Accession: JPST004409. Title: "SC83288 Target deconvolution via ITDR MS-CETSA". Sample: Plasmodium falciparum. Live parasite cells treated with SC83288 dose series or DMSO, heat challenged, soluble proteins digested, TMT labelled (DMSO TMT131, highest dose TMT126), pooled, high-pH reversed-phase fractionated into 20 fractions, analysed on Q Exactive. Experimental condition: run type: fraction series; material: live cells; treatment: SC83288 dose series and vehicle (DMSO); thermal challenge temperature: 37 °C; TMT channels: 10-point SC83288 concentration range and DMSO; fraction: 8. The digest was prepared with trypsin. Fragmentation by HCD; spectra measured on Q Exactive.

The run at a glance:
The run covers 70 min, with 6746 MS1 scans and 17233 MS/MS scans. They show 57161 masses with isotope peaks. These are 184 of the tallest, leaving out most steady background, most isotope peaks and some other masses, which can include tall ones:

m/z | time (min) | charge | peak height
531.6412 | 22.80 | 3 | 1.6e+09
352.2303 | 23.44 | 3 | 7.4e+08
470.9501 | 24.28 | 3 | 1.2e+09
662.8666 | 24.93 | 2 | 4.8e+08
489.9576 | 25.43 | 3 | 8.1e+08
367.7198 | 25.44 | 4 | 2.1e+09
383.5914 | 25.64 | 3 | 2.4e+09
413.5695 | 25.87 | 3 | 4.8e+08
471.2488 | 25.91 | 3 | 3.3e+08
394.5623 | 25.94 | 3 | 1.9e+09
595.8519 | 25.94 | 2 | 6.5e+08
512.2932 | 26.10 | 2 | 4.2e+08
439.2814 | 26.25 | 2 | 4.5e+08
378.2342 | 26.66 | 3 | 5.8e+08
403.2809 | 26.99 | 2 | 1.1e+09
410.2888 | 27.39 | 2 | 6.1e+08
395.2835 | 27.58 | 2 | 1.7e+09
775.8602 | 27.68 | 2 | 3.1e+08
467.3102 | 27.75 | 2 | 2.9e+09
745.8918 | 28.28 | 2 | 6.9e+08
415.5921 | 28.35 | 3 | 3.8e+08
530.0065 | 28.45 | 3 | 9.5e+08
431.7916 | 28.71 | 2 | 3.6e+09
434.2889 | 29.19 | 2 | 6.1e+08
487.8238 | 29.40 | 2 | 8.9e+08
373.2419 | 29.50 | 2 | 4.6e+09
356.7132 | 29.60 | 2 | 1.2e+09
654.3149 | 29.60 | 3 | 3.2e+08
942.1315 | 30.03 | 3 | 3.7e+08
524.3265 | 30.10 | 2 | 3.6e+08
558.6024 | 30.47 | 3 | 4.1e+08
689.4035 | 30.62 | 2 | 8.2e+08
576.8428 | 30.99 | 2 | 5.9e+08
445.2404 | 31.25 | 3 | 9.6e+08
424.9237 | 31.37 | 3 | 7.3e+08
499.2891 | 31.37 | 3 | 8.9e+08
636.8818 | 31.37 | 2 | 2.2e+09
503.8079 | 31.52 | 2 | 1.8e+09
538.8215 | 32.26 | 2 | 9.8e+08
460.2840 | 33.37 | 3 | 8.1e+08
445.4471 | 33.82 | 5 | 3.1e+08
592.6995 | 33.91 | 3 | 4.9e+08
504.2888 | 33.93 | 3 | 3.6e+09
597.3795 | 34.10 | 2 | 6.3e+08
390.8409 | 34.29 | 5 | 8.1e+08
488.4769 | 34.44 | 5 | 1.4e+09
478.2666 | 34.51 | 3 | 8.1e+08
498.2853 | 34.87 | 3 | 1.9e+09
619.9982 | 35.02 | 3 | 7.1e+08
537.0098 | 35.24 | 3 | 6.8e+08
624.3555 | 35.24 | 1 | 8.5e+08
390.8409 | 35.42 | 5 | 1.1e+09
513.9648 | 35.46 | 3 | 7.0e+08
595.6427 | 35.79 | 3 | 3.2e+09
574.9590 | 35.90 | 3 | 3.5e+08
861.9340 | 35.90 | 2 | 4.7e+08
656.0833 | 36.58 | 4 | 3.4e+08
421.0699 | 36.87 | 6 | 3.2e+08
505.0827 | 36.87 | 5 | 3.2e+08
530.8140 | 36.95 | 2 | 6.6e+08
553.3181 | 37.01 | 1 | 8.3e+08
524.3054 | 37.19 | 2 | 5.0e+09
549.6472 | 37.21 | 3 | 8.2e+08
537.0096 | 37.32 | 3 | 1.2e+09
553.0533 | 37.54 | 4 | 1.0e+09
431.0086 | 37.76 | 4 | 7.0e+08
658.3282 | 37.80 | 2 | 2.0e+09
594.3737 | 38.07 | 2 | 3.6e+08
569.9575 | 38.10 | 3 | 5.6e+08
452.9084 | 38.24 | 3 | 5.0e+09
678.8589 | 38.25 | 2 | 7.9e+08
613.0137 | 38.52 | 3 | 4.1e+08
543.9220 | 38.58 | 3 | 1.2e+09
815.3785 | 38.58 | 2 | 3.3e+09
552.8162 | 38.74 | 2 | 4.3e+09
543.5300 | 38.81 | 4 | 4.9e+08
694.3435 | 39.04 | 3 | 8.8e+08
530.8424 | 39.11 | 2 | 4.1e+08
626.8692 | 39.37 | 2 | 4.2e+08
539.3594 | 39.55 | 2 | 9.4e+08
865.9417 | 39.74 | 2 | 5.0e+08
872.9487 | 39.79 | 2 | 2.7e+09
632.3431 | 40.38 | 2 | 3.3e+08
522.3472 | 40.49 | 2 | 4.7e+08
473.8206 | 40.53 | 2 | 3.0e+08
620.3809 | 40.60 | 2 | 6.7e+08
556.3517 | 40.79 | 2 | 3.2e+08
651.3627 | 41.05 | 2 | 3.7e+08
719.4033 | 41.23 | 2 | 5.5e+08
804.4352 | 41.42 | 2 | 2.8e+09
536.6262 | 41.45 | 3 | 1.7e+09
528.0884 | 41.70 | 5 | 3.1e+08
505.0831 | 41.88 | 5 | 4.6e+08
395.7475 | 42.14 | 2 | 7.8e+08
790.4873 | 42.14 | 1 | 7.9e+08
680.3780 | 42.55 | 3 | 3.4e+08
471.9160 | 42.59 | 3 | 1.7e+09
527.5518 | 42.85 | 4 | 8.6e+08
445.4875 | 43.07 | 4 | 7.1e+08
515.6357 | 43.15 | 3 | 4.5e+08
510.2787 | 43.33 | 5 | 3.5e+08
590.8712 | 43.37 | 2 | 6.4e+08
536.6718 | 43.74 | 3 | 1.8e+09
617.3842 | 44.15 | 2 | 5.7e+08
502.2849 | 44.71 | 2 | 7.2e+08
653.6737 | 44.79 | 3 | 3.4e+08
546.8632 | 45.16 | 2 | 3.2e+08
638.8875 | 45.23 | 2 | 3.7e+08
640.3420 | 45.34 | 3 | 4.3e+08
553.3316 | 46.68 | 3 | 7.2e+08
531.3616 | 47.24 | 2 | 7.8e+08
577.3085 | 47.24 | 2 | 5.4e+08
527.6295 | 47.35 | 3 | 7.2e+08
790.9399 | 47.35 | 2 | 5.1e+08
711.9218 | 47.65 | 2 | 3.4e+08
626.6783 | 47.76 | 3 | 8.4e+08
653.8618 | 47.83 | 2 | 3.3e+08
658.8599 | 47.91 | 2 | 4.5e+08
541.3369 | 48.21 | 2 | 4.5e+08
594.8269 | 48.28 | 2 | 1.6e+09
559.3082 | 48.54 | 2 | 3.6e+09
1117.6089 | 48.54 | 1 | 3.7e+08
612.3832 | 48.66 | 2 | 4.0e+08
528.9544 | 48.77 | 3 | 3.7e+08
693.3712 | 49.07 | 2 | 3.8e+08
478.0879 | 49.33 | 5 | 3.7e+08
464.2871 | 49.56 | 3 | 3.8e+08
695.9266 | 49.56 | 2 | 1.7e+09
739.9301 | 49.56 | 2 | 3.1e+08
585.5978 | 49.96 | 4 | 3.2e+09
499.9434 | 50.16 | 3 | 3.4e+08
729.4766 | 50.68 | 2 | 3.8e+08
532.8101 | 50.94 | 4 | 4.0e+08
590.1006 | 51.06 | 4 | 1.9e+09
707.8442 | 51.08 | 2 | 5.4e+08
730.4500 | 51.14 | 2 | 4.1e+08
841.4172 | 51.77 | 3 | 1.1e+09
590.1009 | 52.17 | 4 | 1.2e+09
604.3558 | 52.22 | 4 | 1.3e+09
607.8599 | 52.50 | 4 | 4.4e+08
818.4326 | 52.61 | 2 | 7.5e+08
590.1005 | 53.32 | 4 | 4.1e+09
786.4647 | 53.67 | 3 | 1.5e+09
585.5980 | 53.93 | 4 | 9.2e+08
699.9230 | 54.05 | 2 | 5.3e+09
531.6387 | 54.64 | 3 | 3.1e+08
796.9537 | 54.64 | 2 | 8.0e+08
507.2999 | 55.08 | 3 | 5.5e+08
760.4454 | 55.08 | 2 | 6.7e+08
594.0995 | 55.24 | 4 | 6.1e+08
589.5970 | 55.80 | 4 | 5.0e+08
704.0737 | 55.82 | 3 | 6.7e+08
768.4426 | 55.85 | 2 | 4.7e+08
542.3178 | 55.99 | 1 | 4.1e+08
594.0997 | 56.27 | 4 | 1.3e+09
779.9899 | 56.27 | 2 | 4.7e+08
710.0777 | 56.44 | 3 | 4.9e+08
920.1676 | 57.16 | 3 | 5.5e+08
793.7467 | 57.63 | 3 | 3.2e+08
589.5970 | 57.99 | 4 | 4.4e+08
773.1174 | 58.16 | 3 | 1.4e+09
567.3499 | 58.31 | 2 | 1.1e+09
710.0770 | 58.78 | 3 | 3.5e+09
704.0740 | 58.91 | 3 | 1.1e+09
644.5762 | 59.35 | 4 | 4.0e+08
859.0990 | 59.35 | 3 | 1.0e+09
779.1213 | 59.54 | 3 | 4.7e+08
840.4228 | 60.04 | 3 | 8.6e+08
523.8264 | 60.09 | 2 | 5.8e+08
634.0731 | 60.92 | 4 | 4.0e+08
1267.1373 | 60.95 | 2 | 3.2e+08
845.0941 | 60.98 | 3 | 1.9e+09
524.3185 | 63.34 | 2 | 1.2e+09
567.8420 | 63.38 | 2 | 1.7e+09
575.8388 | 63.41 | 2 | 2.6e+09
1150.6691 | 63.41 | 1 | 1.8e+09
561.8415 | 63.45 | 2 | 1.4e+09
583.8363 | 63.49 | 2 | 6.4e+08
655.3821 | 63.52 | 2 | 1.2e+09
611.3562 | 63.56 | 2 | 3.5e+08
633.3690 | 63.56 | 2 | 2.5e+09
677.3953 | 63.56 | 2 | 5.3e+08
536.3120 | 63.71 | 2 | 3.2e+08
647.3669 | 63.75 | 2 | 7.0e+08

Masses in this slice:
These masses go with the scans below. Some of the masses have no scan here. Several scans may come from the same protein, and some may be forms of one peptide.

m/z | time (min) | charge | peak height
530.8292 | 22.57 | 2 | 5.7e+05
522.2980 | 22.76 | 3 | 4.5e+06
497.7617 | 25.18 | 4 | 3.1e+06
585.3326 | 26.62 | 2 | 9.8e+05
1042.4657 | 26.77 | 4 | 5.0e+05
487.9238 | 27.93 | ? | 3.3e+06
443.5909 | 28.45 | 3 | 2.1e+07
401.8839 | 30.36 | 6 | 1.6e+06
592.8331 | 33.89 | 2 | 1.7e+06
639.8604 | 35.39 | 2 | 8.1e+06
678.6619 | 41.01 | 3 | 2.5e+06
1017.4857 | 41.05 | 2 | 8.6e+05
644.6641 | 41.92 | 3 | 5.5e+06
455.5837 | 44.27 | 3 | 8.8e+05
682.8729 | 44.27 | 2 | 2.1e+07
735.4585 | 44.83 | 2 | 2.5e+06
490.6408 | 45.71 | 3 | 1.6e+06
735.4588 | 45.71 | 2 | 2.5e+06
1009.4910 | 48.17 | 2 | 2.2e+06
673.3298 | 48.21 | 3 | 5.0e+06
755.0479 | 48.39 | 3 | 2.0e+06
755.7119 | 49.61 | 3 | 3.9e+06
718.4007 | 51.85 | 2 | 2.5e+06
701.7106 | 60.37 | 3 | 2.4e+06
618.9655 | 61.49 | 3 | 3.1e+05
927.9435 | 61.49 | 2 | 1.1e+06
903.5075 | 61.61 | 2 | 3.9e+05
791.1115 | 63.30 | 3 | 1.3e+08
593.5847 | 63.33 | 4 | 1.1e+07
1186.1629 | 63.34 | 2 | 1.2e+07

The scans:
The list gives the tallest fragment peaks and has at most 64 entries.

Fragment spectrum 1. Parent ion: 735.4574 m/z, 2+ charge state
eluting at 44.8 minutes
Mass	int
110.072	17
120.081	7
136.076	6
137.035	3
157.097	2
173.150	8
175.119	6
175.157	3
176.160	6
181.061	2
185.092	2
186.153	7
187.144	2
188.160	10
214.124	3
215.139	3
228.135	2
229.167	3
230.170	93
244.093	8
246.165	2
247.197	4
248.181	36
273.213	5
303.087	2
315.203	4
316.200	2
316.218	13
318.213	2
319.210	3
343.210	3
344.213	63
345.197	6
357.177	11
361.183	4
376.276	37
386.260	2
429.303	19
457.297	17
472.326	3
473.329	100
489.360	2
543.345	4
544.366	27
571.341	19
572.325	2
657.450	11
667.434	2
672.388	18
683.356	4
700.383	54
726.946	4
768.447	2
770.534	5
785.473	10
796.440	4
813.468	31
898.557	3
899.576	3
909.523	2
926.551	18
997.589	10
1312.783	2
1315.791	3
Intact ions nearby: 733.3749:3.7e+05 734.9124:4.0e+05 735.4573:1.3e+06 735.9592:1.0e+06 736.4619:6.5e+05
Peptide: [+229.1629]-NINEIIAPK[+229.1629] (confidence 99%)
What each peak is:
m/z 228.135: internal IN
m/z 230.170: cleaved tag
m/z 244.093: internal NE
m/z 316.218: a1
m/z 344.213: b1
m/z 357.177: internal INE
m/z 376.276: y1
m/z 429.303: a2
m/z 457.297: b2
m/z 473.329: y2
m/z 543.345: a3
m/z 544.366: y3
m/z 571.341: b3
m/z 657.450: y4
m/z 672.388: a4
m/z 683.356: b4-NH3
m/z 700.383: b4
m/z 726.946: parent-NH3(2+)
m/z 770.534: y5
m/z 785.473: a5
m/z 796.440: b5-NH3
m/z 813.468: b5
m/z 898.557: a6
m/z 899.576: y6
m/z 909.523: b6-NH3
m/z 926.551: b6
m/z 997.589: b7

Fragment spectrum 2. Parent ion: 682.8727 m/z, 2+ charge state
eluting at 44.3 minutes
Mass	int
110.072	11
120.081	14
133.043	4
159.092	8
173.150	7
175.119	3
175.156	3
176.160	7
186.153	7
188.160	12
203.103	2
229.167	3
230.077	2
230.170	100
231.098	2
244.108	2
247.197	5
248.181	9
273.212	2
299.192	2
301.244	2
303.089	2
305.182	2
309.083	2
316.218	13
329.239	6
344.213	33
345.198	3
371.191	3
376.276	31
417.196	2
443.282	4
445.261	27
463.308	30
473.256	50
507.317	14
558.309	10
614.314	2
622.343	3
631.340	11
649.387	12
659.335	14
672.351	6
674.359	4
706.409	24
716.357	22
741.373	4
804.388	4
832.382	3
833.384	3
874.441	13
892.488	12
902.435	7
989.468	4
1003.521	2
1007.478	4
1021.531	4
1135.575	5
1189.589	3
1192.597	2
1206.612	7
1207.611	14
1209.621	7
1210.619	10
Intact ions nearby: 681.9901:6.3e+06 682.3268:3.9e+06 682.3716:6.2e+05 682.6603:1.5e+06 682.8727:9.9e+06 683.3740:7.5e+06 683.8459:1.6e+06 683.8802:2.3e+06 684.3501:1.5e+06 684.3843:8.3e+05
Peptide: [+229.1629]-NEWGWSK[+229.1629] (confidence 99%)
What each peak is:
m/z 159.092: imm(W)
m/z 230.170: cleaved tag
m/z 244.108: internal WG
m/z 316.218: a1
m/z 344.213: b1
m/z 345.198: y4-NH3(2+)
m/z 376.276: y1
m/z 445.261: a2
m/z 463.308: y2
m/z 473.256: b2
m/z 631.340: a3
m/z 649.387: y3
m/z 659.335: b3
m/z 674.359: parent-NH3(2+)
m/z 706.409: y4
m/z 716.357: b4
m/z 874.441: a5
m/z 892.488: y5
m/z 902.435: b5
m/z 989.468: b6
m/z 1003.521: y6-H2O
m/z 1021.531: y6

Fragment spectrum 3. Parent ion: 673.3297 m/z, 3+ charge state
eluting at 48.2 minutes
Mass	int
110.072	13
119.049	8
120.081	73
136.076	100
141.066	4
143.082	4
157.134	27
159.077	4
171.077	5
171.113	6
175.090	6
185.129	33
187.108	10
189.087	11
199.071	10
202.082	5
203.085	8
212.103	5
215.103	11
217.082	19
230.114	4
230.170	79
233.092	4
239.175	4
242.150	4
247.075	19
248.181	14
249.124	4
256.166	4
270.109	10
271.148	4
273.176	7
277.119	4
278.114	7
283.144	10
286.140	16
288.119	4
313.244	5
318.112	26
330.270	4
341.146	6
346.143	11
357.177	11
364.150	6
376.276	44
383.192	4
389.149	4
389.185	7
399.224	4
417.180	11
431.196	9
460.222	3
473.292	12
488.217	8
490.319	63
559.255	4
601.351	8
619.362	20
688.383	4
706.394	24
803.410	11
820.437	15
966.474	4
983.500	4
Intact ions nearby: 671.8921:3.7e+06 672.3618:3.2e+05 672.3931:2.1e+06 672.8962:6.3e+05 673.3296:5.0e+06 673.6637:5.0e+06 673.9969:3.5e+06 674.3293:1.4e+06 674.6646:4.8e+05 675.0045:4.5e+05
Peptide: IAMDVAASEFYNSENK[+229.1629] (confidence 99%)
What each peak is:
m/z 120.081: imm(F)
m/z 136.076: imm(Y)
m/z 141.066: internal AS-H2O
m/z 143.082: internal AA
m/z 157.134: a2
m/z 159.077: internal AS
m/z 171.113: internal VA
m/z 175.090: internal AM-CO
m/z 185.129: b2
m/z 187.108: internal DV-CO
m/z 189.087: internal SE-CO
m/z 199.071: internal SE-H2O
m/z 202.082: internal NS
m/z 203.085: internal AM
m/z 212.103: internal AAS-H2O
m/z 215.103: internal DV
m/z 217.082: internal SE
m/z 230.114: internal AAS
m/z 230.170: cleaved tag
m/z 242.150: internal VAA
m/z 247.075: internal MD
m/z 249.124: internal EF-CO
m/z 270.109: internal ASE-H2O
m/z 277.119: internal EF
m/z 278.114: internal YN
m/z 286.140: internal DVA
m/z 288.119: internal ASE
m/z 318.112: internal AMD
m/z 346.143: internal MDV
m/z 357.177: internal DVAA
m/z 364.150: internal SEF
m/z 376.276: y1
m/z 417.180: internal AMDV
m/z 431.196: b4
m/z 473.292: y2-NH3
m/z 490.319: y2
m/z 601.351: y3-H2O
m/z 619.362: y3
m/z 688.383: y4-H2O
m/z 706.394: y4
m/z 803.410: y5-NH3
m/z 820.437: y5
m/z 966.474: y6-NH3
m/z 983.500: y6

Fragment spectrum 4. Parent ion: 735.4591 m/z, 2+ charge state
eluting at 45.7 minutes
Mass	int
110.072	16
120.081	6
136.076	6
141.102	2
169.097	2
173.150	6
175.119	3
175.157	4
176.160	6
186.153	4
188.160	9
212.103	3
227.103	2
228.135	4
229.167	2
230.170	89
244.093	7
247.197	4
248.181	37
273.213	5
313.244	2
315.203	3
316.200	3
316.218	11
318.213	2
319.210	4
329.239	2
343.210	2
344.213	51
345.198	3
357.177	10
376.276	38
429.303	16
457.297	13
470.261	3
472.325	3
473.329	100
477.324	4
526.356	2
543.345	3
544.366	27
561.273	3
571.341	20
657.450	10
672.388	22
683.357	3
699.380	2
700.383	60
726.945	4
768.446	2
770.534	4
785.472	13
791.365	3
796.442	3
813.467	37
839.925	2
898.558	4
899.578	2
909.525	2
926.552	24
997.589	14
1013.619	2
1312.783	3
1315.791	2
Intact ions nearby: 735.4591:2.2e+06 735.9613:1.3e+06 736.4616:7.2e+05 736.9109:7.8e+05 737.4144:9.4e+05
The same precursor as scan 1. Shared peaks include that scan's b6, b7, y1, y2, y3, y4, y5 and y6.
Peptide: [+229.1629]-NINEIIAPK[+229.1629] (confidence 99%)
What each peak is:
m/z 141.102: internal AP-CO
m/z 169.097: internal AP
m/z 228.135: internal IN
m/z 230.170: cleaved tag
m/z 244.093: internal NE
m/z 316.218: a1
m/z 344.213: b1
m/z 357.177: internal INE
m/z 376.276: y1
m/z 429.303: a2
m/z 457.297: b2
m/z 470.261: internal INEI
m/z 473.329: y2
m/z 526.356: y3-H2O
m/z 543.345: a3
m/z 544.366: y3
m/z 571.341: b3
m/z 657.450: y4
m/z 672.388: a4
m/z 683.357: b4-NH3
m/z 700.383: b4
m/z 726.945: parent-NH3(2+)
m/z 770.534: y5
m/z 785.472: a5
m/z 796.442: b5-NH3
m/z 813.467: b5
m/z 898.558: a6
m/z 899.578: y6
m/z 909.525: b6-NH3
m/z 926.552: b6
m/z 997.589: b7
m/z 1013.619: y7

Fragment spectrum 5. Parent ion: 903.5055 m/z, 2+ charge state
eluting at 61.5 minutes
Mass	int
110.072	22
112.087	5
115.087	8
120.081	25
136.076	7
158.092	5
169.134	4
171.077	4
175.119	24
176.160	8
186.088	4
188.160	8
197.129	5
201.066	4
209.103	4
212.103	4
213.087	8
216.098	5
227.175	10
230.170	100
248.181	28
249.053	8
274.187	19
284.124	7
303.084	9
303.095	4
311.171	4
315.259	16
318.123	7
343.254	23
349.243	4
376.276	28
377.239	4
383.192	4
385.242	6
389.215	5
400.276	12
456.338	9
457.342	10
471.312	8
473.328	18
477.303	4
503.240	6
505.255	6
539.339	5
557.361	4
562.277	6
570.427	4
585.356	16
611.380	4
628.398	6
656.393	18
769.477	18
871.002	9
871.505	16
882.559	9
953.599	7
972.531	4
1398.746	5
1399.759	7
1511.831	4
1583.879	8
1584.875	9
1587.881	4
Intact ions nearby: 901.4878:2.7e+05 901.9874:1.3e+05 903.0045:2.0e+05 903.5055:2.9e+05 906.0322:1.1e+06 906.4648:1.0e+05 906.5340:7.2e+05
Peptide: [+229.1629]-LGANAILAISM[+15.9949]AVC[+57.0215]R with an M+1 precursor (confidence 99%)
What each peak is:
m/z 112.087: imm(R-NH3)
m/z 158.092: y1-NH3
m/z 175.119: y1
m/z 230.170: cleaved tag
m/z 315.259: a1
m/z 318.123: y2-NH3
m/z 343.254: b1
m/z 385.242: internal LAIS
m/z 400.276: b2
m/z 471.312: b3
m/z 505.255: y4
m/z 557.361: a4
m/z 585.356: b4
m/z 628.398: a5
m/z 656.393: b5
m/z 769.477: b6
m/z 871.002: parent-CH4SO(2+)
m/z 871.505: parent-CH4SO(2+) 13C
m/z 882.559: b7
m/z 953.599: b8
m/z 972.531: y9-CH4SO
m/z 1398.746: y14-CH4SO
m/z 1399.759: y14-CH4SO 13C

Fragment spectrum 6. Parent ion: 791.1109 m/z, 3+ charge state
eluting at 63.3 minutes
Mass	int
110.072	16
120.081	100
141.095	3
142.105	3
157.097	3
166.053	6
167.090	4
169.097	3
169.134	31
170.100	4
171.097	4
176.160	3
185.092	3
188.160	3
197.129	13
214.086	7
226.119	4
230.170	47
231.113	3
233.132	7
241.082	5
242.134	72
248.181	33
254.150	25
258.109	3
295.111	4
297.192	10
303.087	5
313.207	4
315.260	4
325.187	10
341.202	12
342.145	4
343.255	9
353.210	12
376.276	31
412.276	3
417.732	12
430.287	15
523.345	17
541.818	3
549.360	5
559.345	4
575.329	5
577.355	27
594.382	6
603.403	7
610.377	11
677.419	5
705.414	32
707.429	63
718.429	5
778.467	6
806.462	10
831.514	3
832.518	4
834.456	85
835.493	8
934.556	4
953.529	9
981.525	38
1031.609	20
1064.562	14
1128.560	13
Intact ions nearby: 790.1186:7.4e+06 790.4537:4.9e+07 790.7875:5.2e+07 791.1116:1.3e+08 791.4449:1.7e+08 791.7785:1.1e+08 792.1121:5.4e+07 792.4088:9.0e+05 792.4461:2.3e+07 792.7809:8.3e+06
Peptide: [+229.1629]-LSFQEFM[+15.9949]IVPVGAPSFK[+229.1629] (confidence 99%)
What each peak is:
m/z 120.081: imm(F)
m/z 157.097: internal VG
m/z 169.097: internal AP
m/z 169.134: internal VP-CO
m/z 185.092: internal PS
m/z 197.129: internal VP
m/z 226.119: internal GAP
m/z 230.170: cleaved tag
m/z 254.150: internal PVG
m/z 258.109: internal QE
m/z 295.111: internal FM[+15.9949]
m/z 315.260: a1
m/z 325.187: internal PVGA
m/z 343.255: b1
m/z 376.276: y1
m/z 412.276: b2-H2O
m/z 430.287: b2
m/z 523.345: y2
m/z 549.360: a3
m/z 559.345: b3-H2O
m/z 577.355: b3
m/z 610.377: y3
m/z 677.419: a4
m/z 705.414: b4
m/z 707.429: y4
m/z 778.467: y5
m/z 806.462: a5
m/z 834.456: b5
m/z 835.493: y6
m/z 934.556: y7
m/z 953.529: a6
m/z 981.525: b6
m/z 1031.609: y8
m/z 1064.562: b7-CH4SO
m/z 1128.560: b7

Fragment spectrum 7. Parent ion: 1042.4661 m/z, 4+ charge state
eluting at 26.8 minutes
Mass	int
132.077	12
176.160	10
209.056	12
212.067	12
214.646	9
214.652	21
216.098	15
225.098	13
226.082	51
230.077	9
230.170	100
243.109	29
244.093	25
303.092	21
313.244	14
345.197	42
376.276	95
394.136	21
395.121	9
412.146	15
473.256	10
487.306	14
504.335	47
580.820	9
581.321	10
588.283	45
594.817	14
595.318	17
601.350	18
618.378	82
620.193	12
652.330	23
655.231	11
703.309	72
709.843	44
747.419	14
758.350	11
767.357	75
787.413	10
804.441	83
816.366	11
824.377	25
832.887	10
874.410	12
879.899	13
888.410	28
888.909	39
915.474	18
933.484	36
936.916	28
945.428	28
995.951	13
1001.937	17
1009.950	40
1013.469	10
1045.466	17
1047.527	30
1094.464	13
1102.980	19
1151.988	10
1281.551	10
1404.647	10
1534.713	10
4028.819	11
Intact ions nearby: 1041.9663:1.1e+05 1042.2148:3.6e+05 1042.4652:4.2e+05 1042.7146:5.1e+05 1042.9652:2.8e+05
Peptide: [+229.1629]-DQDDQK[+229.1629]DDDNQNEADNQNEADNQNEGENQK[+229.1629] with an M+2 precursor (confidence 85%) or [+229.1629]-DQDDQK[+229.1629]DDDNQNEADNQN[+0.9840]EADNQNEGENQK[+229.1629] with an M+1 precursor (confidence 5%) or [+229.1629]-DQDDQK[+229.1629]DDDNQNEADN[+0.9840]QNEADNQNEGENQK[+229.1629] with an M+1 precursor (confidence 5%)
What each peak is, taking the likeliest candidate:
m/z 216.098: internal QD-CO
m/z 230.077: internal DN
m/z 230.170: cleaved tag
m/z 243.109: internal NQ
m/z 244.093: internal QD
m/z 345.197: b1
m/z 376.276: y1
m/z 473.256: b2
m/z 487.306: y2-NH3
m/z 504.335: y2
m/z 588.283: b3
m/z 594.817: b6(2+)
m/z 595.318: b6(2+) 13C
m/z 601.350: y3-NH3
m/z 618.378: y3
m/z 652.330: b7(2+)
m/z 703.309: b4
m/z 709.843: b8(2+)
m/z 747.419: y4
m/z 758.350: b9-H2O(2+)
m/z 767.357: b9(2+)
m/z 787.413: y5-NH3
m/z 804.441: y5
m/z 824.377: b10(2+)
m/z 879.899: b11-NH3(2+)
m/z 888.410: b11(2+)
m/z 888.909: b11(2+) 13C
m/z 915.474: y6-H2O
m/z 933.484: y6
m/z 936.916: b12-NH3(2+)
m/z 945.428: b12(2+)
m/z 1009.950: b13(2+)
m/z 1045.466: b14(2+)
m/z 1047.527: y7
m/z 1094.464: b15-NH3(2+)
m/z 1102.980: b15(2+)
m/z 1404.647: y10

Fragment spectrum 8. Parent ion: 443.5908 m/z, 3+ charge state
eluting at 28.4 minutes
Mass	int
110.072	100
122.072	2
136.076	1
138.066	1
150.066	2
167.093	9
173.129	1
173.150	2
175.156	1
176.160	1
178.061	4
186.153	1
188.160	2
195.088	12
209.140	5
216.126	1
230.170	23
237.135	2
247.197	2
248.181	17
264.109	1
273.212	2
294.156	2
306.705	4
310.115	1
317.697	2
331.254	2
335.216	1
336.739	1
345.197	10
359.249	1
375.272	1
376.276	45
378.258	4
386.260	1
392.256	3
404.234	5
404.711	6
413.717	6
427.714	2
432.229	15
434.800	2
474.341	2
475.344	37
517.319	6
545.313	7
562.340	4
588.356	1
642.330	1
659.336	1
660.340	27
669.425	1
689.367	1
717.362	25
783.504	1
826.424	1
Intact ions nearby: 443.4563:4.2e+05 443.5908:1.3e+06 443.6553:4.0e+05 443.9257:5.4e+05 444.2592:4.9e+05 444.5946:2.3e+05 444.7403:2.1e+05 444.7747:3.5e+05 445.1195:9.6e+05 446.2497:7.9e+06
Peptide: [+229.1629]-DSLDGHVK[+229.1629] (confidence 99%)
What each peak is:
m/z 110.072: imm(H)
m/z 167.093: internal GH-CO
m/z 195.088: internal GH
m/z 209.140: internal HV-CO
m/z 230.170: cleaved tag
m/z 237.135: internal HV
m/z 294.156: internal GHV
m/z 306.705: y3(2+)
m/z 310.115: internal DGH
m/z 335.216: y4(2+)
m/z 345.197: b1
m/z 359.249: y1-NH3
m/z 376.276: y1
m/z 404.234: a2
m/z 427.714: b6(2+)
m/z 432.229: b2
m/z 475.344: y2
m/z 517.319: a3
m/z 545.313: b3
m/z 642.330: b4-H2O
m/z 660.340: b4
m/z 669.425: y4
m/z 689.367: a5
m/z 717.362: b5

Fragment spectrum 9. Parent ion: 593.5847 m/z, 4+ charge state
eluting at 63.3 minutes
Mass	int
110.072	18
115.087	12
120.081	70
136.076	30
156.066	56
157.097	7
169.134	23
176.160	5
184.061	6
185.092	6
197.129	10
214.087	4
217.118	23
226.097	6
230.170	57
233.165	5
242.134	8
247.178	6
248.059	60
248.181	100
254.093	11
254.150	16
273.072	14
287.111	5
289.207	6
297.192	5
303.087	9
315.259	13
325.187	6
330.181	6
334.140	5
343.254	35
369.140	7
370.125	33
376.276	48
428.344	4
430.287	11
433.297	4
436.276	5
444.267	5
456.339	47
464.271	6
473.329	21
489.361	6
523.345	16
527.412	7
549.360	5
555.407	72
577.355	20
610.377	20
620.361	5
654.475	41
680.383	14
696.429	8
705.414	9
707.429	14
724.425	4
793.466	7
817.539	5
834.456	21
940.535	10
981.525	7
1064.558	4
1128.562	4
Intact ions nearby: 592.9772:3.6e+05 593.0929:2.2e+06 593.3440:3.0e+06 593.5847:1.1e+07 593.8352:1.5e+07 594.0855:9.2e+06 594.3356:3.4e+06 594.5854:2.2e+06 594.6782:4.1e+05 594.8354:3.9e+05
Same neutral mass as scan 6, in a different charge state and at about the same time. Shared peaks include scan 6's b4, b5, b6, b7, y1, y2, y3 and y4.
Peptide: [+229.1629]-LSFQEFM[+15.9949]IVPVGAPSFK[+229.1629] (confidence 99%)
What each peak is:
m/z 120.081: imm(F)
m/z 230.170: cleaved tag
m/z 254.150: internal PVG
m/z 315.259: a1
m/z 325.187: internal PVGA
m/z 343.254: b1
m/z 376.276: y1
m/z 430.287: b2
m/z 523.345: y2
m/z 549.360: a3
m/z 577.355: b3
m/z 610.377: y3
m/z 705.414: b4
m/z 707.429: y4
m/z 834.456: b5
m/z 981.525: b6
m/z 1064.558: b7-CH4SO
m/z 1128.562: b7

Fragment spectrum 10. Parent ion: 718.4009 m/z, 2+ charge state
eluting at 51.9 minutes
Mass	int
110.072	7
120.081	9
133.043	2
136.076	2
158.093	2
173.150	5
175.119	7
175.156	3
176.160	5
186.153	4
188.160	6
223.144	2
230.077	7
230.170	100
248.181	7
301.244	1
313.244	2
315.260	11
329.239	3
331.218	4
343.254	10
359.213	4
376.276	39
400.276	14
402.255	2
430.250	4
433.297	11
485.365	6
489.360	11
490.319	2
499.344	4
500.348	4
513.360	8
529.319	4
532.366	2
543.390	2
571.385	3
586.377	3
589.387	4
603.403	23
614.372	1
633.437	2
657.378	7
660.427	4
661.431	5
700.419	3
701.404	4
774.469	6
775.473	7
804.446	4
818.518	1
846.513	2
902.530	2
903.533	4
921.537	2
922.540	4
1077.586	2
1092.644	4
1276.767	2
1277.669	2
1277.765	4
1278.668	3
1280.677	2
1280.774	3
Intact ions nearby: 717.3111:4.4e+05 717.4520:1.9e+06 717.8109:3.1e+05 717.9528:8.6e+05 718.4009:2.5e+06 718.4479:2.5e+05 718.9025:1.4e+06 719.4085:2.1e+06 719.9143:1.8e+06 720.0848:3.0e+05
Peptide: [+229.1629]-EAVQFLC[+57.0215]AIR (confidence 75%)
What each peak is:
m/z 120.081: imm(F)
m/z 133.043: imm(C(cam))
m/z 158.093: y1-NH3
m/z 175.119: y1
m/z 230.170: cleaved tag
m/z 331.218: a1
m/z 359.213: b1
m/z 402.255: a2
m/z 430.250: b2
m/z 529.319: b3
m/z 657.378: b4
m/z 804.446: b5
m/z 1077.586: y9

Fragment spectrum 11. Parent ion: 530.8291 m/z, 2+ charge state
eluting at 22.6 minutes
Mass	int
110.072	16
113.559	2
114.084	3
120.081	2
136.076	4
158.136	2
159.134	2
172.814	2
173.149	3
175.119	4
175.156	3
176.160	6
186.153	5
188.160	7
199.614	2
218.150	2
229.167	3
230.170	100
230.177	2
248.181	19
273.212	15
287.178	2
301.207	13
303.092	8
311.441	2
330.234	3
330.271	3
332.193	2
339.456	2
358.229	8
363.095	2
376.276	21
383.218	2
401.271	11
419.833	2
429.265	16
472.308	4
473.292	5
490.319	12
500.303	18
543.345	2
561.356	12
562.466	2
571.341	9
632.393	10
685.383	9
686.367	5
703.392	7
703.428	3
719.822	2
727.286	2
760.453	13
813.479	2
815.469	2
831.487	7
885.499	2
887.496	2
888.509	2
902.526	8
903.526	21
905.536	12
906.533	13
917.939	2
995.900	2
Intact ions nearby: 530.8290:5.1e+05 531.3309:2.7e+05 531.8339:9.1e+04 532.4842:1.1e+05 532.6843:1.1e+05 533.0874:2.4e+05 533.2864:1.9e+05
Peptide: [+229.1629]-AGAAANK[+229.1629] (confidence 99%)
What each peak is:
m/z 230.170: cleaved tag
m/z 273.212: a1
m/z 301.207: b1
m/z 330.234: a2
m/z 358.229: b2
m/z 376.276: y1
m/z 401.271: a3
m/z 429.265: b3
m/z 472.308: y2-H2O
m/z 473.292: y2-NH3
m/z 490.319: y2
m/z 500.303: b4
m/z 543.345: y3-H2O
m/z 561.356: y3
m/z 571.341: b5
m/z 632.393: y4
m/z 685.383: b6
m/z 703.428: y5
m/z 760.453: y6

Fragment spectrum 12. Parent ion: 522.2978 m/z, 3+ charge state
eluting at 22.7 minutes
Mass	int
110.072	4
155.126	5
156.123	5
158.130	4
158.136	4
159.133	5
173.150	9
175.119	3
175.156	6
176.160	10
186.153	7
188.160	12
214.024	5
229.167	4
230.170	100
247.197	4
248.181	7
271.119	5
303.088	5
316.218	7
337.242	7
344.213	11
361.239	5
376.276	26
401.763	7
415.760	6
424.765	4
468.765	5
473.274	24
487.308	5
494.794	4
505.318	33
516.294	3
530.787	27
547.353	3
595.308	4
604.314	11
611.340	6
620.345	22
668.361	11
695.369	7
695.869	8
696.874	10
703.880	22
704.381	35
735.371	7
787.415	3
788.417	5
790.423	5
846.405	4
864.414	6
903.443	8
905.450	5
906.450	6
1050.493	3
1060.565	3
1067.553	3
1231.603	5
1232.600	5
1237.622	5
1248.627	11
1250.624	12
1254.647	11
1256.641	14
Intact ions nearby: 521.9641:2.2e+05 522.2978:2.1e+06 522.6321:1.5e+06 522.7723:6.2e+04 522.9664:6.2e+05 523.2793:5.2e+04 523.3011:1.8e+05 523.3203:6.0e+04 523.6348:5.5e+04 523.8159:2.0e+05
Peptide: [+229.1629]-NK[+229.1629]EDDEK[+229.1629] (confidence 99%)
What each peak is:
m/z 230.170: cleaved tag
m/z 316.218: a1
m/z 344.213: b1
m/z 376.276: y1
m/z 415.760: b3(2+)
m/z 473.274: b4(2+)
m/z 487.308: y2-H2O
m/z 505.318: y2
m/z 516.294: parent-H2O(3+)
m/z 530.787: b5(2+)
m/z 595.308: b6(2+)
m/z 611.340: y6(2+)
m/z 620.345: y3
m/z 735.371: y4
m/z 846.405: y5-H2O
m/z 864.414: y5
m/z 1060.565: b5

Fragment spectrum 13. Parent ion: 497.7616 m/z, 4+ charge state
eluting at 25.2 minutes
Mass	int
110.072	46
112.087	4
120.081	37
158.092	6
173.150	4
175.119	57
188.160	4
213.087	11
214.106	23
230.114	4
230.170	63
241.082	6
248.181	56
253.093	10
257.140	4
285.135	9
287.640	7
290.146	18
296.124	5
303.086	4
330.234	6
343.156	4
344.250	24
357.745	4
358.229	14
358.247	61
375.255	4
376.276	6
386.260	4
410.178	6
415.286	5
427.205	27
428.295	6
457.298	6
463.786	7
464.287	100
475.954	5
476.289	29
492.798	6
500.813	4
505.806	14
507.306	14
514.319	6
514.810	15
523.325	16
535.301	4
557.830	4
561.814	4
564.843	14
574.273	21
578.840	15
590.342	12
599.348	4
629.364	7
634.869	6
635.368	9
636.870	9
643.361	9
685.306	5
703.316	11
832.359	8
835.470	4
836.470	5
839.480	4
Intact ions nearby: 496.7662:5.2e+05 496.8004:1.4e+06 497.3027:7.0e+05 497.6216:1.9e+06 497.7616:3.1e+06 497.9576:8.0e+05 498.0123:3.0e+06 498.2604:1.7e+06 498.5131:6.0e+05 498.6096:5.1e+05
Peptide: [+229.1629]-QK[+229.1629]PDTQEEFHDR (confidence 99%)
What each peak is:
m/z 110.072: imm(H)
m/z 112.087: imm(R-NH3)
m/z 120.081: imm(F)
m/z 158.092: y1-NH3
m/z 175.119: y1
m/z 213.087: internal PD
m/z 214.106: y3(2+)
m/z 230.114: internal TQ
m/z 230.170: cleaved tag
m/z 253.093: internal HD
m/z 257.140: internal FH-CO
m/z 285.135: internal FH
m/z 287.640: y4(2+)
m/z 290.146: y2
m/z 330.234: a1
m/z 343.156: y5-H2O(2+)
m/z 358.229: b1
m/z 358.247: b2(2+)
m/z 410.178: y3-NH3
m/z 427.205: y3
m/z 464.287: b4(2+)
m/z 505.806: b5-H2O(2+)
m/z 514.810: b5(2+)
m/z 574.273: y4
m/z 578.840: b6(2+)
m/z 643.361: b7(2+)
m/z 685.306: y5-H2O
m/z 703.316: y5
m/z 832.359: y6

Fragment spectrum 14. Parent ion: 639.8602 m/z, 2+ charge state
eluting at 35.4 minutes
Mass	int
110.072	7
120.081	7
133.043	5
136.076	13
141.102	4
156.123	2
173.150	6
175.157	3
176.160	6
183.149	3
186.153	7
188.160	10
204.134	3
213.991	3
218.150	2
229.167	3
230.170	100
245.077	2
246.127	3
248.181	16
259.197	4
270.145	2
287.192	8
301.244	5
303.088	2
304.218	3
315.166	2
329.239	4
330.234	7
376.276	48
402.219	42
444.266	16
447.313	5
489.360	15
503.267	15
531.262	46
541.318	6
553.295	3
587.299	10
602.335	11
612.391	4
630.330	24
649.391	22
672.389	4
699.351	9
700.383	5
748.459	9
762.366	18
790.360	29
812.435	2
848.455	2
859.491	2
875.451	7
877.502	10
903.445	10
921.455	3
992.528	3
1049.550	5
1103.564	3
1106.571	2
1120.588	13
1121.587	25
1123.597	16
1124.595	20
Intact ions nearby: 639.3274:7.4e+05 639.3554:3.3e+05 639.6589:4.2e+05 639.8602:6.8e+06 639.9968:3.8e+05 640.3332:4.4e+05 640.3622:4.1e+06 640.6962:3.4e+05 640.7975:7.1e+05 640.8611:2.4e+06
Peptide: [+229.1629]-GDEVC[+57.0215]IK[+229.1629] (confidence 99%)
What each peak is:
m/z 133.043: imm(C(cam))
m/z 230.170: cleaved tag
m/z 245.077: internal DE
m/z 259.197: a1
m/z 287.192: b1
m/z 376.276: y1
m/z 402.219: b2
m/z 489.360: y2
m/z 503.267: a3
m/z 531.262: b3
m/z 602.335: a4
m/z 630.330: b4
m/z 649.391: y3
m/z 748.459: y4
m/z 762.366: a5
m/z 790.360: b5
m/z 859.491: y5-H2O
m/z 875.451: a6
m/z 877.502: y5
m/z 903.445: b6
m/z 992.528: y6

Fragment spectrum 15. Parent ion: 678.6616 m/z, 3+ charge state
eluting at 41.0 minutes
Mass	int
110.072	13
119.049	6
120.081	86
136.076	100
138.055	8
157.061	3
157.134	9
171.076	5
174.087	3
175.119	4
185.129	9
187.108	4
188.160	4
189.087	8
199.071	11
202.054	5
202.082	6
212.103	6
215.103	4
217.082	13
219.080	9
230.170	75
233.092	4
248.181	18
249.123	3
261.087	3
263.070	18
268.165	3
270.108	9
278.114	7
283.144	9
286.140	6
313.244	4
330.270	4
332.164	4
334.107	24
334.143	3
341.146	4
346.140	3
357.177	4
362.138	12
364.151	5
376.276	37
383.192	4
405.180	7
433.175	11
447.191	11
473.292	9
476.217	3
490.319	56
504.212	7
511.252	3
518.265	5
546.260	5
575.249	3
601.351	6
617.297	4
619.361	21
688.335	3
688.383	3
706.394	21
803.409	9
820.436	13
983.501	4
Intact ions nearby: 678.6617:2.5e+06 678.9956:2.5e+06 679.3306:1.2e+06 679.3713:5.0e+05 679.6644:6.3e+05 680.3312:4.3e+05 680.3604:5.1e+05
Against scan 3, this peptide measures about 16.00 Da heavier. Shared peaks include that scan's b2, y1, y2, y3, y4, y5 and y6. Moved by the same mass: scan 3's b4 to 447.191.
Peptide: IAM[+15.9949]DVAASEFYNSENK[+229.1629] (confidence 99%)
What each peak is:
m/z 120.081: imm(F)
m/z 136.076: imm(Y)
m/z 157.134: a2
m/z 174.087: internal NS-CO
m/z 185.129: b2
m/z 187.108: internal DV-CO
m/z 189.087: internal SE-CO
m/z 199.071: internal SE-H2O
m/z 202.082: internal NS
m/z 215.103: internal DV
m/z 217.082: internal SE
m/z 219.080: internal AM[+15.9949]
m/z 230.170: cleaved tag
m/z 263.070: internal M[+15.9949]D
m/z 268.165: b3-CH4SO
m/z 278.114: internal YN
m/z 286.140: internal DVA
m/z 332.164: b3
m/z 334.107: internal AM[+15.9949]D
m/z 346.140: internal SEF-H2O
m/z 357.177: internal DVAA
m/z 362.138: internal M[+15.9949]DV
m/z 364.151: internal SEF
m/z 376.276: y1
m/z 383.192: b4-CH4SO
m/z 433.175: internal AM[+15.9949]DV
m/z 447.191: b4
m/z 473.292: y2-NH3
m/z 490.319: y2
m/z 518.265: a5
m/z 546.260: b5
m/z 601.351: y3-H2O
m/z 617.297: b6
m/z 619.361: y3
m/z 688.335: b7
m/z 688.383: y4-H2O
m/z 706.394: y4
m/z 803.409: y5-NH3
m/z 820.436: y5
m/z 983.501: y6

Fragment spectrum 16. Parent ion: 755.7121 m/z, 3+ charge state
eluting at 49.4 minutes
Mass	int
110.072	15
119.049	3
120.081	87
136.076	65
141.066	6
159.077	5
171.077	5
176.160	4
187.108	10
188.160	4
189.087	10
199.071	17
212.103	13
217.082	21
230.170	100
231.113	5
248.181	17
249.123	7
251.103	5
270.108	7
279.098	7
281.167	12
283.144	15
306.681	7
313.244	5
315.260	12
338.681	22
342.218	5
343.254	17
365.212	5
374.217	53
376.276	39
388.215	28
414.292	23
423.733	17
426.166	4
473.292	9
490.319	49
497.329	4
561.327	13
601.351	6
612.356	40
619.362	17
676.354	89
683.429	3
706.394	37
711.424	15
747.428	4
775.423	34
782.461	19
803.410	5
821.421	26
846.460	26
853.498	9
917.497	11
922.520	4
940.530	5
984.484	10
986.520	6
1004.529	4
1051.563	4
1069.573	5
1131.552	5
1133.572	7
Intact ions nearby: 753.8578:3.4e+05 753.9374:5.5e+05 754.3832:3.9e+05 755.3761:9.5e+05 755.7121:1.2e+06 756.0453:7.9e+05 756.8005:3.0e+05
Peptide: [+229.1629]-IAM[+15.9949]DVAASEFYN[+0.9840]SENK[+229.1629] with an M+1 precursor (confidence 90%)
What each peak is:
m/z 120.081: imm(F)
m/z 136.076: imm(Y)
m/z 141.066: internal AS-H2O
m/z 159.077: internal AS
m/z 189.087: internal SE-CO
m/z 199.071: internal SE-H2O
m/z 217.082: internal SE
m/z 230.170: cleaved tag
m/z 251.103: internal YN[+0.9840]-CO
m/z 279.098: internal YN[+0.9840]
m/z 315.260: a1
m/z 343.254: b1
m/z 376.276: y1
m/z 414.292: b2
m/z 426.166: internal FYN[+0.9840]
m/z 473.292: y2-NH3
m/z 490.319: y2
m/z 497.329: b3-CH4SO
m/z 561.327: b3
m/z 601.351: y3-H2O
m/z 612.356: b4-CH4SO
m/z 619.362: y3
m/z 676.354: b4
m/z 706.394: y4
m/z 711.424: b5-CH4SO
m/z 747.428: a5
m/z 775.423: b5
m/z 782.461: b6-CH4SO
m/z 803.410: y5-H2O
m/z 821.421: y5
m/z 846.460: b6
m/z 853.498: b7-CH4SO
m/z 917.497: b7
m/z 940.530: b8-CH4SO
m/z 984.484: y6
m/z 986.520: b8-H2O
m/z 1004.529: b8
m/z 1069.573: b9-CH4SO
m/z 1131.552: y7
m/z 1133.572: b9

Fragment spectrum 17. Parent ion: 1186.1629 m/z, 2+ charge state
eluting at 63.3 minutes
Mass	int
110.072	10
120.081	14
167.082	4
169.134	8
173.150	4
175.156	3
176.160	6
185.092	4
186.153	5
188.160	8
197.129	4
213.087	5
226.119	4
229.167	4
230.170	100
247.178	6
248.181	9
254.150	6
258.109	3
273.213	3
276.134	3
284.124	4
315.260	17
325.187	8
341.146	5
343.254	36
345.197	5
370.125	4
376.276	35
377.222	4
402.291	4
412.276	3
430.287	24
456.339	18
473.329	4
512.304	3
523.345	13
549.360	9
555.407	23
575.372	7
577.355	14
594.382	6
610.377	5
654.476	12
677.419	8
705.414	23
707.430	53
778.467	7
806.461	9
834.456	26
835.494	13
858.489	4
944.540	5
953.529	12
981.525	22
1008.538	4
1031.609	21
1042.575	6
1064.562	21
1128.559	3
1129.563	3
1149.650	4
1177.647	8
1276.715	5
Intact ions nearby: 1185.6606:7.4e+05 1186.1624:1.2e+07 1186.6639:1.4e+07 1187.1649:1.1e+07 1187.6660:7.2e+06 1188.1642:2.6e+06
The same neutral mass as scan 6, at another charge and at about the same time. Shared peaks include scan 6's b7, y1, y2, y3, y4, y5, y6 and y8.
Peptide: [+229.1629]-LSFQEFM[+15.9949]IVPVGAPSFK[+229.1629] (confidence 99%)
What each peak is:
m/z 120.081: imm(F)
m/z 167.082: internal PS-H2O
m/z 169.134: internal VP-CO
m/z 185.092: internal PS
m/z 197.129: internal VP
m/z 226.119: internal GAP
m/z 230.170: cleaved tag
m/z 254.150: internal PVG
m/z 258.109: internal QE
m/z 276.134: internal FQ
m/z 315.260: a1
m/z 325.187: internal PVGA
m/z 343.254: b1
m/z 376.276: y1
m/z 402.291: a2
m/z 412.276: b2-H2O
m/z 430.287: b2
m/z 523.345: y2
m/z 549.360: a3
m/z 577.355: b3
m/z 610.377: y3
m/z 677.419: a4
m/z 705.414: b4
m/z 707.430: y4
m/z 778.467: y5
m/z 806.461: a5
m/z 834.456: b5
m/z 835.494: y6
m/z 953.529: a6
m/z 981.525: b6
m/z 1031.609: y8
m/z 1064.562: b7-CH4SO
m/z 1128.559: b7
m/z 1129.563: b7 13C
m/z 1177.647: parent-NH3(2+)
m/z 1276.715: b9-CH4SO

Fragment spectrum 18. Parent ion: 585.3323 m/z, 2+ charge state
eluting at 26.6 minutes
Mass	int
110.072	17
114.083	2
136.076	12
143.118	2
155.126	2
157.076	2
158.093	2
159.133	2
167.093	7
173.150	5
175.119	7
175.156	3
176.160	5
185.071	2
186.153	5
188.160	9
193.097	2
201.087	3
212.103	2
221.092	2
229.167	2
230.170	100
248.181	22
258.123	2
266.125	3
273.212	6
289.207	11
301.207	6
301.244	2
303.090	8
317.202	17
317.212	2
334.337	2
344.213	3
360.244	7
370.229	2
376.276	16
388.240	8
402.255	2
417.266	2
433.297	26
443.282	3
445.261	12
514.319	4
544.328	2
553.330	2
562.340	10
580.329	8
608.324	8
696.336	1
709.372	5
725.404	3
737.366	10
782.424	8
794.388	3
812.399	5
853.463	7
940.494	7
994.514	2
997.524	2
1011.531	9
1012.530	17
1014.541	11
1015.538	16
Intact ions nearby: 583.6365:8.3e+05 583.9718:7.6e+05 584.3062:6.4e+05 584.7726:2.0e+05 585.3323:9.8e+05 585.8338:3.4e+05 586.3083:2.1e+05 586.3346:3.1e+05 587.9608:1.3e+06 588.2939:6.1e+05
Peptide: [+229.1629]-SAGYEGK[+229.1629] (confidence 99%)
What each peak is:
m/z 136.076: imm(Y)
m/z 230.170: cleaved tag
m/z 289.207: a1
m/z 317.202: b1
m/z 360.244: a2
m/z 370.229: b2-H2O
m/z 376.276: y1
m/z 388.240: b2
m/z 417.266: a3
m/z 433.297: y2
m/z 445.261: b3
m/z 544.328: y3-H2O
m/z 562.340: y3
m/z 580.329: a4
m/z 608.324: b4
m/z 709.372: a5
m/z 725.404: y4
m/z 737.366: b5
m/z 782.424: y5
m/z 794.388: b6
m/z 853.463: y6

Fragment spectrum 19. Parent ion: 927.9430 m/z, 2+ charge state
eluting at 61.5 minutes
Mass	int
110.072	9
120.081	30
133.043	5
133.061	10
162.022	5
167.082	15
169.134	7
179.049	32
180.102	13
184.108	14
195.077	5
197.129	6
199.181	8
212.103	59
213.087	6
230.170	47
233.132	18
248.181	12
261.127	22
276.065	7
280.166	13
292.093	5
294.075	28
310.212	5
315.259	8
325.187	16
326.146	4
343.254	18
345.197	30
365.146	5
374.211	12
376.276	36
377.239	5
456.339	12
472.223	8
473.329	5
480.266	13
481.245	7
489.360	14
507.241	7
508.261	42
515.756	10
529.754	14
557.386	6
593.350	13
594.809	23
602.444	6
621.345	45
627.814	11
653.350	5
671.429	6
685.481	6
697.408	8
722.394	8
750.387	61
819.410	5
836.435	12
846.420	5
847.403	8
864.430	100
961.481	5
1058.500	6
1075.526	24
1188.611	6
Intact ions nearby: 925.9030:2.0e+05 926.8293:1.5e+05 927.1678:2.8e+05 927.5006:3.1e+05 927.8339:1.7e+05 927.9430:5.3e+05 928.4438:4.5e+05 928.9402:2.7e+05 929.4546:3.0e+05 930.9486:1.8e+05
Peptide: [+229.1629]-DYIENPNLM[+15.9949]LIDC[+57.0215] (confidence 98%)
What each peak is:
m/z 133.043: imm(C(cam))
m/z 179.049: y1
m/z 184.108: internal NP-CO
m/z 212.103: internal NP
m/z 230.170: cleaved tag
m/z 233.132: internal LM[+15.9949]-CO
m/z 261.127: internal LM[+15.9949]
m/z 276.065: y2-H2O
m/z 294.075: y2
m/z 325.187: internal PNL
m/z 326.146: internal NPN
m/z 345.197: b1
m/z 374.211: internal LM[+15.9949]L
m/z 472.223: internal PNLM[+15.9949]
m/z 480.266: a2
m/z 508.261: b2
m/z 593.350: a3
m/z 621.345: b3
m/z 722.394: a4
m/z 750.387: b4
m/z 836.435: a5
m/z 846.420: b5-H2O
m/z 847.403: b5-NH3
m/z 864.430: b5
m/z 961.481: b6
m/z 1058.500: b7-NH3
m/z 1075.526: b7
m/z 1188.611: b8

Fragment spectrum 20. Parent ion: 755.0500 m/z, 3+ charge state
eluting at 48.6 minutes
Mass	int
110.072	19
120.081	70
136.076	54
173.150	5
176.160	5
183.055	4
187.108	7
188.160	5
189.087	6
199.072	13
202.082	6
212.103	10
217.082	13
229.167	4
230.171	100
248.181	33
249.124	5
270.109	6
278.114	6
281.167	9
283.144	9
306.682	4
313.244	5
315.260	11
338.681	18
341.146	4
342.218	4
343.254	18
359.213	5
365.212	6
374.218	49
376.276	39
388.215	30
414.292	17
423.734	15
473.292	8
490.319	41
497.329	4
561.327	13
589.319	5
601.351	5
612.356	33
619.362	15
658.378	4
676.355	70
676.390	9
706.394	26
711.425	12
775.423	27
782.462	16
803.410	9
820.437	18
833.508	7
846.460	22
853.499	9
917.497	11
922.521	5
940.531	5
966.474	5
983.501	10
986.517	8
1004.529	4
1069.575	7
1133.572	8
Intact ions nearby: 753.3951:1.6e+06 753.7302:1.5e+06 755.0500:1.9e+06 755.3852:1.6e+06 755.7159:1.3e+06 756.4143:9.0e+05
Against scan 15, the neutral mass is about 229.17 Da heavier. Shared peaks include that scan's y1, y2, y3, y4, y5 and y6. Moved by the same mass: that scan's b2 to 414.292, b3 to 561.327, b4 to 676.355, b5 to 775.423, b6 to 846.460.
Peptide: [+229.1629]-IAM[+15.9949]DVAASEFYNSENK[+229.1629] (confidence 99%)
What each peak is:
m/z 120.081: imm(F)
m/z 136.076: imm(Y)
m/z 189.087: internal SE-CO
m/z 199.072: internal SE-H2O
m/z 202.082: internal NS
m/z 217.082: internal SE
m/z 230.171: cleaved tag
m/z 278.114: internal YN
m/z 315.260: a1
m/z 343.254: b1
m/z 376.276: y1
m/z 414.292: b2
m/z 473.292: y2-NH3
m/z 490.319: y2
m/z 497.329: b3-CH4SO
m/z 561.327: b3
m/z 601.351: y3-H2O
m/z 612.356: b4-CH4SO
m/z 619.362: y3
m/z 676.355: b4
m/z 706.394: y4
m/z 711.425: b5-CH4SO
m/z 775.423: b5
m/z 782.462: b6-CH4SO
m/z 803.410: y5-NH3
m/z 820.437: y5
m/z 846.460: b6
m/z 853.499: b7-CH4SO
m/z 917.497: b7
m/z 940.531: b8-CH4SO
m/z 966.474: y6-NH3
m/z 983.501: y6
m/z 986.517: b8-H2O
m/z 1004.529: b8
m/z 1069.575: b9-CH4SO
m/z 1133.572: b9

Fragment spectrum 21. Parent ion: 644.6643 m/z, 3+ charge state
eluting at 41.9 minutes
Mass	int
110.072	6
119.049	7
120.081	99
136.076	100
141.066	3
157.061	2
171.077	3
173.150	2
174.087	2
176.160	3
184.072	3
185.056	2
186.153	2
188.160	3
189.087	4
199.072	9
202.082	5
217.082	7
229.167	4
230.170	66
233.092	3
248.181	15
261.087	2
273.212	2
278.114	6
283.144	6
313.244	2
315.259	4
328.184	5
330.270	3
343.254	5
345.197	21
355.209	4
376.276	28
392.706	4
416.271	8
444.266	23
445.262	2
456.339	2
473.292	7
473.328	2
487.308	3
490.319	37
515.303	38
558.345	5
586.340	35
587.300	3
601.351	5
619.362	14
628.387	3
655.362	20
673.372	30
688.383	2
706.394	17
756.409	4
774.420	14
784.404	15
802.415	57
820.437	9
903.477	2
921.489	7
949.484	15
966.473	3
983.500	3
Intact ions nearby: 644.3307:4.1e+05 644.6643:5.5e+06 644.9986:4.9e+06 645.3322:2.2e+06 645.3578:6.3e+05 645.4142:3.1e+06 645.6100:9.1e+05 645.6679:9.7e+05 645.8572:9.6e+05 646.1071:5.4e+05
Against scan 3, this peptide measures about 86.00 Da lighter. Shared peaks include scan 3's y1, y2, y3, y4, y5 and y6. Moved by the same mass: scan 3's b4 to 345.197 (b1 here).
Peptide: [+229.1629]-DVAASEFYNSENK[+229.1629] (confidence 99%)
What each peak is:
m/z 120.081: imm(F)
m/z 136.076: imm(Y)
m/z 174.087: internal NS-CO
m/z 184.072: internal NS-H2O
m/z 189.087: internal SE-CO
m/z 199.072: internal SE-H2O
m/z 202.082: internal NS
m/z 217.082: internal SE
m/z 230.170: cleaved tag
m/z 278.114: internal YN
m/z 345.197: b1
m/z 376.276: y1
m/z 416.271: a2
m/z 444.266: b2
m/z 473.292: y2-NH3
m/z 487.308: a3
m/z 490.319: y2
m/z 515.303: b3
m/z 558.345: a4
m/z 586.340: b4
m/z 601.351: y3-H2O
m/z 619.362: y3
m/z 655.362: b5-H2O
m/z 673.372: b5
m/z 688.383: y4-H2O
m/z 706.394: y4
m/z 774.420: a6
m/z 784.404: b6-H2O
m/z 802.415: b6
m/z 820.437: y5
m/z 921.489: a7
m/z 949.484: b7
m/z 966.473: y6-NH3
m/z 983.500: y6

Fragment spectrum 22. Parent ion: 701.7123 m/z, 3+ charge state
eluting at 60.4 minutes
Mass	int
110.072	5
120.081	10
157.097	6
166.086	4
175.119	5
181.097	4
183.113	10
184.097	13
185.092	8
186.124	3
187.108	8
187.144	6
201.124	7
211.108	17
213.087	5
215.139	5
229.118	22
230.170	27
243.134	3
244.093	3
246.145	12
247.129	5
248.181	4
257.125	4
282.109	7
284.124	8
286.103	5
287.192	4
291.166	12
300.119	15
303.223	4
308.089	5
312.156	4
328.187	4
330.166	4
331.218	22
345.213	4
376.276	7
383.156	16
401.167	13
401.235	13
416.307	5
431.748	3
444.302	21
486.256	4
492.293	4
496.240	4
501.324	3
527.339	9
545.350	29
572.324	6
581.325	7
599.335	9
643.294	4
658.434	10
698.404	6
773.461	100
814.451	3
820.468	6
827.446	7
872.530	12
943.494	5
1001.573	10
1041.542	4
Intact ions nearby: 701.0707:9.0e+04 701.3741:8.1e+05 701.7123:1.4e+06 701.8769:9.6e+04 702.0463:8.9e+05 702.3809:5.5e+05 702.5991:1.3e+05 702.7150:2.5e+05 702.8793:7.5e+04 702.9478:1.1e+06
Peptide: [+229.1629]-GNPTVEVDLETNLGIFR (confidence 90%)
What each peak is:
m/z 120.081: imm(F)
m/z 175.119: y1
m/z 230.170: cleaved tag
m/z 287.192: b1
m/z 401.235: b2
m/z 492.293: y4
m/z 581.325: b4-H2O
m/z 599.335: b4
m/z 698.404: b5
m/z 820.468: y7
m/z 827.446: b6
m/z 1041.542: b8

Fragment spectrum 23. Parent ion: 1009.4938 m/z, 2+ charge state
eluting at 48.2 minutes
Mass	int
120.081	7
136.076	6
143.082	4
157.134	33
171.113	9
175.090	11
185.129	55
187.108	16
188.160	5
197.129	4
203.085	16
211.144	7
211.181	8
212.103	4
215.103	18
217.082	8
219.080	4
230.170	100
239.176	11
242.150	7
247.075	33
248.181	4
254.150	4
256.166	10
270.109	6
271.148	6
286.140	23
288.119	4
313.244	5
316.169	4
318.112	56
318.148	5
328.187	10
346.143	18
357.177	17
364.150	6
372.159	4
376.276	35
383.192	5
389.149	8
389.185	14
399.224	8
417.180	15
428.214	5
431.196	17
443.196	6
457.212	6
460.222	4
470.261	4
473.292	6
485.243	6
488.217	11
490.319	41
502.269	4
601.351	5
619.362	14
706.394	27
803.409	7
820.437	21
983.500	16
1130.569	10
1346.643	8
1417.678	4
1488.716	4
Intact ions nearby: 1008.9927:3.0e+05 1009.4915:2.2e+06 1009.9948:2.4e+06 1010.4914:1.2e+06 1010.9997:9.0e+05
The same neutral mass as scan 3, at another charge and at about the same time. Recurring here: that scan's b2, b4, y1, y2, y3, y4, y5 and y6.
Peptide: IAMDVAASEFYNSENK[+229.1629] (confidence 99%)
What each peak is:
m/z 120.081: imm(F)
m/z 136.076: imm(Y)
m/z 157.134: a2
m/z 185.129: b2
m/z 230.170: cleaved tag
m/z 242.150: internal VAA
m/z 270.109: internal ASE-H2O
m/z 286.140: internal DVA
m/z 288.119: internal ASE
m/z 316.169: b3
m/z 318.112: internal AMD
m/z 346.143: internal MDV
m/z 357.177: internal DVAA
m/z 364.150: internal SEF
m/z 376.276: y1
m/z 417.180: internal AMDV
m/z 431.196: b4
m/z 473.292: y2-NH3
m/z 490.319: y2
m/z 601.351: y3-H2O
m/z 619.362: y3
m/z 706.394: y4
m/z 803.409: y5-NH3
m/z 820.437: y5
m/z 983.500: y6
m/z 1130.569: y7
m/z 1346.643: y9
m/z 1417.678: y10
m/z 1488.716: y11

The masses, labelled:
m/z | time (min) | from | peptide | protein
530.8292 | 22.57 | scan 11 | [+229.1629]-AGAAANK[+229.1629] | ENO
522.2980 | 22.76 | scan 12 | [+229.1629]-NK[+229.1629]EDDEK[+229.1629] | Eukaryotic translation initiation factor 5B (C6KSR8)
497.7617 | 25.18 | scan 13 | [+229.1629]-QK[+229.1629]PDTQEEFHDR | Eukaryotic translation initiation factor 5B (C6KSR8)
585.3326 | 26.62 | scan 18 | [+229.1629]-SAGYEGK[+229.1629] | ENO
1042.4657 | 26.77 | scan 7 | [+229.1629]-DQDDQK[+229.1629]DDDNQNEADNQNEADNQNEGENQK[+229.1629] with an M+2 precursor | Eukaryotic translation initiation factor 5B (C6KSR8)
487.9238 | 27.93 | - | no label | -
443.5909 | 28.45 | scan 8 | [+229.1629]-DSLDGHVK[+229.1629] | Proteasome activator 28 subunit beta, putative (Q8I374)
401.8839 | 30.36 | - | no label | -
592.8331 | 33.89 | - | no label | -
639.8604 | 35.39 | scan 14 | [+229.1629]-GDEVC[+57.0215]IK[+229.1629] | Eukaryotic translation initiation factor 5B (C6KSR8)
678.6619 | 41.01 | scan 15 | IAM[+15.9949]DVAASEFYNSENK[+229.1629] | ENO
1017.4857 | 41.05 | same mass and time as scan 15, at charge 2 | IAM[+15.9949]DVAASEFYNSENK[+229.1629] | ENO
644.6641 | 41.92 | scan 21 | [+229.1629]-DVAASEFYNSENK[+229.1629] | ENO
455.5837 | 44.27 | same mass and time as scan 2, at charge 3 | [+229.1629]-NEWGWSK[+229.1629] | ENO
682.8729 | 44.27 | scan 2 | [+229.1629]-NEWGWSK[+229.1629] | ENO
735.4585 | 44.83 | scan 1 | [+229.1629]-NINEIIAPK[+229.1629] | ENO
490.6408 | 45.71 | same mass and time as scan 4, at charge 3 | [+229.1629]-NINEIIAPK[+229.1629] | ENO
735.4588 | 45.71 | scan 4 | [+229.1629]-NINEIIAPK[+229.1629] | ENO
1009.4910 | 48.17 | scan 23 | IAMDVAASEFYNSENK[+229.1629] | ENO
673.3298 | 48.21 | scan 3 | IAMDVAASEFYNSENK[+229.1629] | ENO
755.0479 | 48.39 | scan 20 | [+229.1629]-IAM[+15.9949]DVAASEFYNSENK[+229.1629] | ENO
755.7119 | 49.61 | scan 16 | [+229.1629]-IAM[+15.9949]DVAASEFYN[+0.9840]SENK[+229.1629] with an M+1 precursor | ENO
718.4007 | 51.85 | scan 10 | [+229.1629]-EAVQFLC[+57.0215]AIR (uncertain) | dihydrolipoyllysine-residue succinyltransferase (Q8IEA6), if the peptide is right
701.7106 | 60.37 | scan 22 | [+229.1629]-GNPTVEVDLETNLGIFR | ENO
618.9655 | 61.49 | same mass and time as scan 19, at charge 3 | [+229.1629]-DYIENPNLM[+15.9949]LIDC[+57.0215] | dihydrolipoyllysine-residue succinyltransferase (Q8IEA6)
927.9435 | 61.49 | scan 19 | [+229.1629]-DYIENPNLM[+15.9949]LIDC[+57.0215] | dihydrolipoyllysine-residue succinyltransferase (Q8IEA6)
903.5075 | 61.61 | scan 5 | [+229.1629]-LGANAILAISM[+15.9949]AVC[+57.0215]R with an M+1 precursor | ENO
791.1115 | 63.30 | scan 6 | [+229.1629]-LSFQEFM[+15.9949]IVPVGAPSFK[+229.1629] | ENO
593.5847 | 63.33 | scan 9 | [+229.1629]-LSFQEFM[+15.9949]IVPVGAPSFK[+229.1629] | ENO
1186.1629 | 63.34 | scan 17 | [+229.1629]-LSFQEFM[+15.9949]IVPVGAPSFK[+229.1629] | ENO

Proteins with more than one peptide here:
- Scans 1, 2, 3, 4, 5, 6, 9, 11, 15, 16, 17, 18, 20, 21, 22 and 23: 9 peptides of Enolase (ENO, Q8IJN7). These scans cover residues 18-34, 70-78, 103-109, 112-133, 171-187, 241-247 and 250-265 of its 446 residues.
- Scans 7, 12, 13 and 14: 4 peptides of Eukaryotic translation initiation factor 5B (PF3D7_0607000, C6KSR8). These scans cover residues 62-68, 85-114, 539-550 and 914-920 of its 977 residues.